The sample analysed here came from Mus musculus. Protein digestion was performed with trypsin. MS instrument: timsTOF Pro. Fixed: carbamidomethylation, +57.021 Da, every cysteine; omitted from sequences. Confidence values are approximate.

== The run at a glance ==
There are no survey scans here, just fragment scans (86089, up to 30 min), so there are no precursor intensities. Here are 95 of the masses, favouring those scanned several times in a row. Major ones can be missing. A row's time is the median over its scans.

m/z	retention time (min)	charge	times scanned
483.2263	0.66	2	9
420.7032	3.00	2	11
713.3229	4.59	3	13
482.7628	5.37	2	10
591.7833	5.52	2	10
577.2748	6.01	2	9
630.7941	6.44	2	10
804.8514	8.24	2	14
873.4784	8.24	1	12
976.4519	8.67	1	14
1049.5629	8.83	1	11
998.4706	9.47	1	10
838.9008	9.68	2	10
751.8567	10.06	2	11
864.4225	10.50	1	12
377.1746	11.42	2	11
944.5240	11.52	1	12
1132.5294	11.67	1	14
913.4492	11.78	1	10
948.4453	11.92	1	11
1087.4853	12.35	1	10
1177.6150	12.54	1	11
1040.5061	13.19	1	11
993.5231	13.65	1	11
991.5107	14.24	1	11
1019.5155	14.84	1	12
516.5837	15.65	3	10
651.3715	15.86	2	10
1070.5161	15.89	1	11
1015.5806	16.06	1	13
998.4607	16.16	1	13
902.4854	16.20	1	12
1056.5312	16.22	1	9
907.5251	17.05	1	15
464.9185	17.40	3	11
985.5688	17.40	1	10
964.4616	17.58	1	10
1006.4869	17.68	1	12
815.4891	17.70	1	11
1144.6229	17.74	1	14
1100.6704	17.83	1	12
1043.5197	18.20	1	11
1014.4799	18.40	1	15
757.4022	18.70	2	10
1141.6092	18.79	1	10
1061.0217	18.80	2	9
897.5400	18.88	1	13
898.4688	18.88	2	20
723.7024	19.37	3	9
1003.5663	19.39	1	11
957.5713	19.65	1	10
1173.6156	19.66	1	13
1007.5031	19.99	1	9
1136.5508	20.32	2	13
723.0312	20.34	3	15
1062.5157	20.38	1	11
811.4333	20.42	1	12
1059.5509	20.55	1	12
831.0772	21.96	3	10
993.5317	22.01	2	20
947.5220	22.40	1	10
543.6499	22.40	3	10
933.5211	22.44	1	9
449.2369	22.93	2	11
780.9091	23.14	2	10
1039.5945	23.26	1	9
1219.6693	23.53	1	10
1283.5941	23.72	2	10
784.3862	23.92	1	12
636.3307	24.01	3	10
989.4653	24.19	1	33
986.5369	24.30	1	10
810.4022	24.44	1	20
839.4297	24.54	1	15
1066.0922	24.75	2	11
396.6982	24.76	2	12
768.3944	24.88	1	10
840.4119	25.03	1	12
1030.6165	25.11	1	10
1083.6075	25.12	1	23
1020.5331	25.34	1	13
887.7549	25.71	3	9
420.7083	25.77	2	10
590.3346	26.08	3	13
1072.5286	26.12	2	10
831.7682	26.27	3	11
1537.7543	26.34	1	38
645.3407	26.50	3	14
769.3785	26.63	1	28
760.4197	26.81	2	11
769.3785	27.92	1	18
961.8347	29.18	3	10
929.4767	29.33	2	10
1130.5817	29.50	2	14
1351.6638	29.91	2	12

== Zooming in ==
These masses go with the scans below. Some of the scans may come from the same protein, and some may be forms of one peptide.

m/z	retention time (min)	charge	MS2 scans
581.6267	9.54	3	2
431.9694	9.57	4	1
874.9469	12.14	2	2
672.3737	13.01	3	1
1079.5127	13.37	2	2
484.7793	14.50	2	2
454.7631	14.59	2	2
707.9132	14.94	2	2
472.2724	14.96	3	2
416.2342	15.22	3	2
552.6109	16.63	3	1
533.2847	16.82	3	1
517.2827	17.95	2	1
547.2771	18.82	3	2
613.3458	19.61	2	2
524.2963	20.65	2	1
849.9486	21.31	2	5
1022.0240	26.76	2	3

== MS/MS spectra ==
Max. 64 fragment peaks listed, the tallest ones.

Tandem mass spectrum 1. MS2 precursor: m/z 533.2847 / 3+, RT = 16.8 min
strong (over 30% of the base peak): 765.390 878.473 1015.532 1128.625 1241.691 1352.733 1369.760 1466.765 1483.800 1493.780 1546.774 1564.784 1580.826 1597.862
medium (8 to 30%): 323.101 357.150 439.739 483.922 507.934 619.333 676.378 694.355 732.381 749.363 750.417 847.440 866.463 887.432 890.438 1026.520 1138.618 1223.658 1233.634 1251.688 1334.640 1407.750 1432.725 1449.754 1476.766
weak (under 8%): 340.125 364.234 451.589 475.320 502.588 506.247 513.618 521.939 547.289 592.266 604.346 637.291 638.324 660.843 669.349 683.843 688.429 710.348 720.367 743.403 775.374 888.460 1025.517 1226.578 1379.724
Ranking:
* NNQLLHLAFREDK (prob. 0.99)
Peak identities: 547.289 = y4, 694.355 = y5, 765.390 = y6, 878.473 = y7, 439.739 = y7^2, 1015.532 = y8, 1128.625 = y9, 1241.691 = y10, 1369.760 = y11, 1483.800 = y12, 357.150 = b3, 720.367 = b6, 604.346 = b10^2, 1352.733 = y11-NH3, 676.378 = y11-H2O^2, 1466.765 = y12-NH3, 340.125 = b3-NH3, 364.234 = internal LLH

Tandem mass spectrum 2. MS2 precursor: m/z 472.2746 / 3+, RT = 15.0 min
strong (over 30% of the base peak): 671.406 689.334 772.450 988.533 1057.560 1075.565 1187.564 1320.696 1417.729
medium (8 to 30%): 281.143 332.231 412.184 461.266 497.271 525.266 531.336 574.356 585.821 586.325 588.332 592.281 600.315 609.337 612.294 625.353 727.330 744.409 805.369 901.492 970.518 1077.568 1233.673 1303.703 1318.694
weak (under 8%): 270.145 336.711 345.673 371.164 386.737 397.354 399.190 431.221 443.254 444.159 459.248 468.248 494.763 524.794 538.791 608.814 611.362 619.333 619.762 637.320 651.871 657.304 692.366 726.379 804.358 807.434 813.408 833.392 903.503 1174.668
Ranking:
* LLLSSETPIEGKK (prob. 0.99)
Peak identities: 332.231 = y3, 461.266 = y4, 574.356 = y5, 671.406 = y6, 772.450 = y7, 386.737 = y7^2, 901.492 = y8, 988.533 = y9, 494.763 = y9^2, 1075.565 = y10, 744.409 = b7, 443.254 = y4-H2O, 970.518 = y9-H2O, 1057.560 = y10-H2O, 585.821 = y11-H2O^2, 586.325 = y11-NH3^2, 625.353 = b6-H2O

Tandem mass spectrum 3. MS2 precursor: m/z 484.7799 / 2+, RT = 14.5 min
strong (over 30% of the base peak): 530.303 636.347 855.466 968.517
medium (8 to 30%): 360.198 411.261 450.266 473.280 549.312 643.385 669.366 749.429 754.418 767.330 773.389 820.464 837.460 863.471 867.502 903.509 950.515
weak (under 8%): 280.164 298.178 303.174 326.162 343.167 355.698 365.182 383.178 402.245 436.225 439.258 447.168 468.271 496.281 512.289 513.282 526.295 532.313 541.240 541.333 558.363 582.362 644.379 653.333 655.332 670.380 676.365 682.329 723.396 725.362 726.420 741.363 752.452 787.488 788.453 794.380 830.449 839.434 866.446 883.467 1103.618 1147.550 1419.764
Ranking:
* LET[Dehydrated]LGIGQR (prob. 0.80)
* LE[Dehydrated]TLGIGQR (prob. 0.10)
Peak identities (best match): 303.174 = y2, 360.198 = y3, 473.280 = y4, 530.303 = y5, 643.385 = y6, 726.420 = y7, 855.466 = y8, 439.258 = b4, 496.281 = b5, 343.167 = y3-NH3, 513.282 = y5-NH3, 837.460 = y8-H2O, 298.178 = a3, 411.261 = a4

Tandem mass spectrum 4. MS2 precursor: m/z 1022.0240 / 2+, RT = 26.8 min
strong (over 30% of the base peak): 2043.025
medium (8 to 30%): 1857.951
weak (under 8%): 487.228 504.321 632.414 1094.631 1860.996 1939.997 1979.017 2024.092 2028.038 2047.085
Ranking:
* ANPGFSM[Oxidation]LDFLSDKPFIK (prob. 0.90)
Peak identities: 504.321 = y4, 632.414 = y5, 1094.631 = y9, 1857.951 = y16, 487.228 = b5, 2043.025 = parent

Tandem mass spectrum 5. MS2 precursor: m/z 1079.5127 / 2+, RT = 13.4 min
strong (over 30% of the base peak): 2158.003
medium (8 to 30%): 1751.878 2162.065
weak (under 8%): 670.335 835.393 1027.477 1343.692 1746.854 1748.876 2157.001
Ranking:
* VDQVLHTQTDADPAEEYAR (prob. 0.60)
* anything else (prob. 0.40)
Peak identities: 835.393 = y7, 2158.003 = parent

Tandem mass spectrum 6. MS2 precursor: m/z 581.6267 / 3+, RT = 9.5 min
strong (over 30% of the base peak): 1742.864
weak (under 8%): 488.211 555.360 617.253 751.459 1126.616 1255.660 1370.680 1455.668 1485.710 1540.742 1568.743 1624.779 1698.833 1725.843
Ranking:
* TRDDEPTCGRPLGIR (prob. 0.99)
Peak identities: 555.360 = y5, 1126.616 = y10, 1255.660 = y11, 1370.680 = y12, 1485.710 = y13, 488.211 = b4, 617.253 = b5, 1455.668 = b13, 1568.743 = b14, 751.459 = y7-NH3, 1624.779 = y14-NH3, 1742.864 = parent

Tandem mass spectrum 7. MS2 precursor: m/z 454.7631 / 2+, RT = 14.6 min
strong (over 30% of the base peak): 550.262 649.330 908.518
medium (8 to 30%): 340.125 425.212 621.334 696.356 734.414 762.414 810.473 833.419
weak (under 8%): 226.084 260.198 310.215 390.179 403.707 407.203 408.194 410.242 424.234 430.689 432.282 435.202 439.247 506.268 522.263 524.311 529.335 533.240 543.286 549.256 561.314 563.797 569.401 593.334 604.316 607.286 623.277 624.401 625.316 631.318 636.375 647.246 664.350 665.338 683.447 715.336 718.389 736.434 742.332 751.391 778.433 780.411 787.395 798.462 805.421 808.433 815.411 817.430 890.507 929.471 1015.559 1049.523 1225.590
Ranking: unidentified

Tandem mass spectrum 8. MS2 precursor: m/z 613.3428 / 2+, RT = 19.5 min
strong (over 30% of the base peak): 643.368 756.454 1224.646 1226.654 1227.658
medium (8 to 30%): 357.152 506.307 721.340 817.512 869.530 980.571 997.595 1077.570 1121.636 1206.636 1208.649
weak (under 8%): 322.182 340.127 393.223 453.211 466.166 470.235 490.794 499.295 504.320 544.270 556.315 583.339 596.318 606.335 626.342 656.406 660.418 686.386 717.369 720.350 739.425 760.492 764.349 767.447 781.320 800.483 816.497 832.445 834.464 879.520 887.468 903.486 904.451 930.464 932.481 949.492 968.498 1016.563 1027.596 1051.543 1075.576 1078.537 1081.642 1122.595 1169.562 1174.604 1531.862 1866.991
Compared with scan 1, the neutral mass is about 372.16 Da lighter. Shared peaks include that scan's b3. Shifted by that mass: that scan's y6 to 393.223 (y3 here), y7 to 506.307 (y4 here), y8 to 643.368 (y5 here), y9 to 756.454 (y6 here), y10 to 869.530 (y7 here).
Ranking:
* NNQLLHLAFR (prob. 0.99)
Peak identities: 322.182 = y2, 393.223 = y3, 506.307 = y4, 643.368 = y5, 756.454 = y6, 869.530 = y7, 997.595 = y8, 499.295 = y8^2, 556.315 = y9^2, 357.152 = b3, 470.235 = b4, 626.342 = y5-NH3, 739.425 = y6-NH3, 980.571 = y8-NH3, 490.794 = y8-NH3^2, 340.127 = b3-NH3, 453.211 = b4-NH3, 887.468 = b8-NH3

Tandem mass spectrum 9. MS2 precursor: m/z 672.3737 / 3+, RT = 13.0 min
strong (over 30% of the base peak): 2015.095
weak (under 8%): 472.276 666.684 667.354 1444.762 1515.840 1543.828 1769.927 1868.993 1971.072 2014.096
Ranking:
* RPLRPQVVTDD[Dehydrated]GQVPEVK (prob. 0.10)
* RPLRPQVVTD[Dehydrated]DGQVPEVK (prob. 0.10)
* RPLRPQVVT[Dehydrated]DDGQVPEVK (prob. 0.10)
* anything else (prob. 0.70)
Peak identities (best match): 472.276 = y4, 1444.762 = b13, 1543.828 = b14, 1769.927 = b16, 1868.993 = b17, 1515.840 = a14, 2015.095 = parent

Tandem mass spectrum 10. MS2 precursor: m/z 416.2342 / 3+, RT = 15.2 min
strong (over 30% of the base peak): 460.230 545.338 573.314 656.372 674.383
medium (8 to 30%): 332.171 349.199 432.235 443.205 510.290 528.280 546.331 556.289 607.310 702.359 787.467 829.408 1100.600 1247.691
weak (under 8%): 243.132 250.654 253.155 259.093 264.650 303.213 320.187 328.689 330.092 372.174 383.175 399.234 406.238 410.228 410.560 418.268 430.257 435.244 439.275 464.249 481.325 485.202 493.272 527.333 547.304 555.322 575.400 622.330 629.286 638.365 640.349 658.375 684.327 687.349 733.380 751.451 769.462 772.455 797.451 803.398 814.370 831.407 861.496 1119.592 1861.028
Ranking:
* [Formyl]-RFQLEELRK (prob. 0.85)
* anything else (prob. 0.15)
Peak identities: 303.213 = y2, 545.338 = y4, 674.383 = y5, 787.467 = y6, 332.171 = b2, 460.230 = b3, 573.314 = b4, 702.359 = b5, 831.407 = b6, 527.333 = y4-H2O, 656.372 = y5-H2O, 328.689 = y5-H2O^2, 769.462 = y6-H2O, 443.205 = b3-NH3, 556.289 = b4-NH3, 814.370 = b6-NH3, 432.235 = a3, 410.228 = parent-H2O^3, 410.560 = parent-NH3^3, 243.132 = internal LE, 259.093 = internal EE, 372.174 = internal LEE, 399.234 = internal ELR, 528.280 = internal EELR

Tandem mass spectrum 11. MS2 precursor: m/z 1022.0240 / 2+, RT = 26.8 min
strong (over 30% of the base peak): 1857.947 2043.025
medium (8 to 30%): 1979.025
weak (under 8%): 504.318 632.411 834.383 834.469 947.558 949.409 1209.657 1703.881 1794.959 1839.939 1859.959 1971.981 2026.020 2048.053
The same precursor as scan 4 and at about the same time. The peaks in common include scan 4's y4, y5 and y16.
Ranking:
* ANPGFSM[Oxidation]LDFLSDKPFIK (prob. 0.99)
Peak identities: 504.318 = y4, 632.411 = y5, 834.469 = y7, 947.558 = y8, 1209.657 = y10, 1703.881 = y14, 1857.947 = y16, 1971.981 = y17, 834.383 = b8, 949.409 = b9, 1839.939 = y16-H2O, 2043.025 = parent

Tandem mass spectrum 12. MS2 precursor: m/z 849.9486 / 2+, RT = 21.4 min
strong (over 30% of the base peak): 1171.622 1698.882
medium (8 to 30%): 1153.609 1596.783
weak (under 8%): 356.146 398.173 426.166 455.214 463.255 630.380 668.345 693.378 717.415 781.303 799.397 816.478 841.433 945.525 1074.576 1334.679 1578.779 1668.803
Ranking:
* YSLVLEVSDSGAFRR (prob. 0.60)
* anything else (prob. 0.40)
Peak identities: 693.378 = y6, 668.345 = y12^2, 463.255 = b4, 841.433 = parent-NH3^2, 1698.882 = parent

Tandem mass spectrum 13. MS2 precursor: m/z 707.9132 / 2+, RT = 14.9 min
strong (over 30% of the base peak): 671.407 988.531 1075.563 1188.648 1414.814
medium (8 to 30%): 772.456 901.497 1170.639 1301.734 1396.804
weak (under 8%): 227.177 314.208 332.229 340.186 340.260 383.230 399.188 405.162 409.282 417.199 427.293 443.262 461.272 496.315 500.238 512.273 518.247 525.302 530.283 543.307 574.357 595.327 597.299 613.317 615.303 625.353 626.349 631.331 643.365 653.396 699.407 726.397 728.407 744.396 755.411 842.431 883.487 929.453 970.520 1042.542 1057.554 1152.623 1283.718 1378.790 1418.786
The same neutral mass as scan 2, at another charge and at about the same time. Recurring here: that scan's y3, y4, y5, y6, y7, y8, y9 and y10.
Ranking:
* LLLSSETPIEGKK (prob. 0.99)
Peak identities: 332.229 = y3, 461.272 = y4, 574.357 = y5, 671.407 = y6, 772.456 = y7, 901.497 = y8, 988.531 = y9, 1075.563 = y10, 1188.648 = y11, 1301.734 = y12, 227.177 = b2, 340.260 = b3, 427.293 = b4, 643.365 = b6, 443.262 = y4-H2O, 653.396 = y6-H2O, 883.487 = y8-H2O, 970.520 = y9-H2O, 1057.554 = y10-H2O, 1170.639 = y11-H2O, 1283.718 = y12-H2O, 409.282 = b4-H2O, 496.315 = b5-H2O, 625.353 = b6-H2O, 726.397 = b7-H2O, 626.349 = b12-NH3^2, 1414.814 = parent, 314.208 = internal LLS, 340.186 = internal PIE, 405.162 = internal SSET, 417.199 = internal LSSE, 525.302 = internal PIEGK

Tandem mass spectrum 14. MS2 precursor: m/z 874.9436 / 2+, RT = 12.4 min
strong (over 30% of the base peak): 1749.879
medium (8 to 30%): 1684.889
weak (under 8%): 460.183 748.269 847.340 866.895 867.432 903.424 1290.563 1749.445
Ranking:
* TSILRPGGSEDASAM[Oxidation]LK (prob. 0.60)
* anything else (prob. 0.40)
Peak identities: none

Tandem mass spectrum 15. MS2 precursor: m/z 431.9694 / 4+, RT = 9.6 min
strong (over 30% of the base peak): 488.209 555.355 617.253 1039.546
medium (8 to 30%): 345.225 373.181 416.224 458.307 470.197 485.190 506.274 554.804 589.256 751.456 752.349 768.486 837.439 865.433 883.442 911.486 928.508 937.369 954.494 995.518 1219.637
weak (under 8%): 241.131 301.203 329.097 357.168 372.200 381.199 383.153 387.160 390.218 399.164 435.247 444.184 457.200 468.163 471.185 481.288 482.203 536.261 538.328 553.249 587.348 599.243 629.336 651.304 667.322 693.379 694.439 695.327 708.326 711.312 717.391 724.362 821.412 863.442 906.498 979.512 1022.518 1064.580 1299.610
Relative to scan 6, the neutral mass is about 18.01 Da lighter. Recurring here: that scan's b4, b5 and y5.
Ranking:
* TRDDEPT[Dehydrated]CGRPLGIR (prob. 0.90)
Peak identities: 345.225 = y3, 458.307 = y4, 555.355 = y5, 768.486 = y7, 928.508 = y8, 506.274 = y9^2, 554.804 = y10^2, 373.181 = b3, 488.209 = b4, 617.253 = b5, 538.328 = y5-NH3, 694.439 = y6-NH3, 751.456 = y7-NH3, 911.486 = y8-NH3, 1219.637 = y11-H2O, 241.131 = b2-NH3, 470.197 = b4-H2O, 471.185 = b4-NH3, 599.243 = b5-H2O, 589.256 = a5, 387.160 = internal RDD, 651.304 = internal PT[Dehydrated]CGRP

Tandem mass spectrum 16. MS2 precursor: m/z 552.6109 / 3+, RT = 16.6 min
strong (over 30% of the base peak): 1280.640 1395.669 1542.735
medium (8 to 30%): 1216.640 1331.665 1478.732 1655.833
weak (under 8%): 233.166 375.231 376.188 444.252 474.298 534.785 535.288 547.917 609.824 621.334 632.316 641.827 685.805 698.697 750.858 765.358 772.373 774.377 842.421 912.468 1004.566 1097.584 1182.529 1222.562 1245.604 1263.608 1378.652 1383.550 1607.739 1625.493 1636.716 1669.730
Ranking:
* IFDPDRYQM[Oxidation]VISR (prob. 0.99)
Peak identities: 375.231 = y3, 474.298 = y4, 621.334 = y5, 912.468 = y7, 534.785 = y8^2, 1280.640 = y10, 1395.669 = y11, 1542.735 = y12, 376.188 = b3, 1182.529 = b9, 1004.566 = y8-CH4SO, 1216.640 = y10-CH4SO, 1263.608 = y10-NH3, 632.316 = y10-NH3^2, 1331.665 = y11-CH4SO, 1378.652 = y11-NH3, 1478.732 = y12-CH4SO, 233.166 = a2

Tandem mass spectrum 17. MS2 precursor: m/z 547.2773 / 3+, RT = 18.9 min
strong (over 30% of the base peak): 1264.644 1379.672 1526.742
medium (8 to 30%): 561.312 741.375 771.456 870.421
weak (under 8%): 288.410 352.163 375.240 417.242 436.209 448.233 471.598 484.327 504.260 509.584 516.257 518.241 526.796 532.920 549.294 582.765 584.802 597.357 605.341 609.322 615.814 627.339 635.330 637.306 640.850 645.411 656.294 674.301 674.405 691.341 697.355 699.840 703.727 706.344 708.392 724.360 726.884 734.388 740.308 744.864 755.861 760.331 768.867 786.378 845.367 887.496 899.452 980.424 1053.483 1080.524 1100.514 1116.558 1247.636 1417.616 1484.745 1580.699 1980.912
Against scan 16, this peptide measures about 16.00 Da lighter. Shared peaks include that scan's y3. Shifted by that mass, divided by the ion's charge: scan 16's y5 to 605.341, y8^2 to 526.796, y10 to 1264.644, y11 to 1379.672, y12 to 1526.742.
Ranking:
* IFDPDRYQMVISR (prob. 0.60)
* anything else (prob. 0.40)
Peak identities: 375.240 = y3, 605.341 = y5, 526.796 = y8^2, 1264.644 = y10, 1379.672 = y11, 1526.742 = y12, 509.584 = y12^3, 518.241 = b8^2, 1247.636 = y10-NH3, 724.360 = b12-H2O^2, 448.233 = internal RYQ

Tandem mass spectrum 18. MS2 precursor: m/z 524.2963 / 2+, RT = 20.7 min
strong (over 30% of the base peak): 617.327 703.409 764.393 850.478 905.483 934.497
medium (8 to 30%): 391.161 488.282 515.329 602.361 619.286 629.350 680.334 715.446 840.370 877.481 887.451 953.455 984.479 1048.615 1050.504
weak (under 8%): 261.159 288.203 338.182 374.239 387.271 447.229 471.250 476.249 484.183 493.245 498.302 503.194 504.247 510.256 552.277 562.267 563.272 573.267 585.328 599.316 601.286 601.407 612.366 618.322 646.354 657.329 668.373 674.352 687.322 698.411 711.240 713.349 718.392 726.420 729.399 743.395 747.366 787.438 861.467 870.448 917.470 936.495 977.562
Ranking:
* LGIFENLNK (prob. 0.99)
Peak identities: 261.159 = y2, 374.239 = y3, 488.282 = y4, 617.327 = y5, 764.393 = y6, 877.481 = y7, 934.497 = y8, 674.352 = b6, 787.438 = b7, 471.250 = y4-NH3, 599.316 = y5-H2O, 747.366 = y6-NH3, 917.470 = y8-NH3, 657.329 = b6-NH3, 646.354 = a6, 391.161 = internal FEN, 504.247 = internal IFEN

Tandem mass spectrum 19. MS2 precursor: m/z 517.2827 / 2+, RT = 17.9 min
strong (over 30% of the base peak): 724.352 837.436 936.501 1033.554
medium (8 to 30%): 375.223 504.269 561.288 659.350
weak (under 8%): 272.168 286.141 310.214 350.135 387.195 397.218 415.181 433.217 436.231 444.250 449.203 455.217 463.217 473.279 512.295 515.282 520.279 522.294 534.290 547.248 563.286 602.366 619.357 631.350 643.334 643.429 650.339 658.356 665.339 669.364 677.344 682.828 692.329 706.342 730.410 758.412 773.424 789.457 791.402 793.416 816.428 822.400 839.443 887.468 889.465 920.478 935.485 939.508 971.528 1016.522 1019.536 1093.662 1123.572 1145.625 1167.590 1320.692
Ranking:
* PVLYGEVEK (prob. 0.99)
Peak identities: 375.223 = y3, 504.269 = y4, 561.288 = y5, 724.352 = y6, 837.436 = y7, 936.501 = y8, 310.214 = b3, 473.279 = b4, 659.350 = b6, 758.412 = b7, 887.468 = b8, 706.342 = y6-H2O, 512.295 = b5-H2O, 631.350 = a6, 286.141 = internal GEV, 350.135 = internal YGE, 415.181 = internal GEVE, 449.203 = internal YGEV

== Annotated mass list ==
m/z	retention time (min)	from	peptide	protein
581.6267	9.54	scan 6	TRDDEPTCGRPLGIR	Apmap
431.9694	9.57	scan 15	TRDDEPT[Dehydrated]CGRPLGIR	Apmap
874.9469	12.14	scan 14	TSILRPGGSEDASAM[Oxidation]LK (uncertain)	Thop1, if the peptide is right
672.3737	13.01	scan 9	RPLRPQVVTDD[Dehydrated]GQVPEVK (only a guess)	Apmap, if the peptide is right
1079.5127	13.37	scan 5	VDQVLHTQTDADPAEEYAR (uncertain)	Thop1, if the peptide is right
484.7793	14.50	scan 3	LET[Dehydrated]LGIGQR (site uncertain)	Mat2b
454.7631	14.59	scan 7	no label	-
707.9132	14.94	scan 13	LLLSSETPIEGKK	Apmap
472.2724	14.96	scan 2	LLLSSETPIEGKK	Apmap
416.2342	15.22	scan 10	[Formyl]-RFQLEELRK	Atxn2l
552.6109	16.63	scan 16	IFDPDRYQM[Oxidation]VISR	Epm2aip1
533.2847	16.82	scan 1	NNQLLHLAFREDK	Rogdi
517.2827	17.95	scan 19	PVLYGEVEK	Mat2b
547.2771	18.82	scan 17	IFDPDRYQMVISR (uncertain)	Epm2aip1, if the peptide is right
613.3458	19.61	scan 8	NNQLLHLAFR	Rogdi
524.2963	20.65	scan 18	LGIFENLNK	Mtmr1
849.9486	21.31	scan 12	YSLVLEVSDSGAFRR (uncertain)	Apmap, if the peptide is right
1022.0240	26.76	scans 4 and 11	ANPGFSM[Oxidation]LDFLSDKPFIK	Apmap

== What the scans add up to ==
- Scans 1 and 8: 2 peptides of Protein rogdi homolog (Rogdi, Q3TDK6). These scans cover residues 94-106 of its 287 residues.
- Scans 2, 4, 6, 11, 13 and 15: 3 peptides of Adipocyte plasma membrane-associated protein (Apmap, Q9D7N9). These scans cover residues 141-155, 183-195 and 324-341 of its 415 residues. Scans 9 and 12 may belong here too.
- Scans 3 and 19: 2 peptides of Methionine adenosyltransferase 2 subunit beta (Mat2b, Q99LB6). These scans cover residues 183-191 and 300-308 of its 334 residues.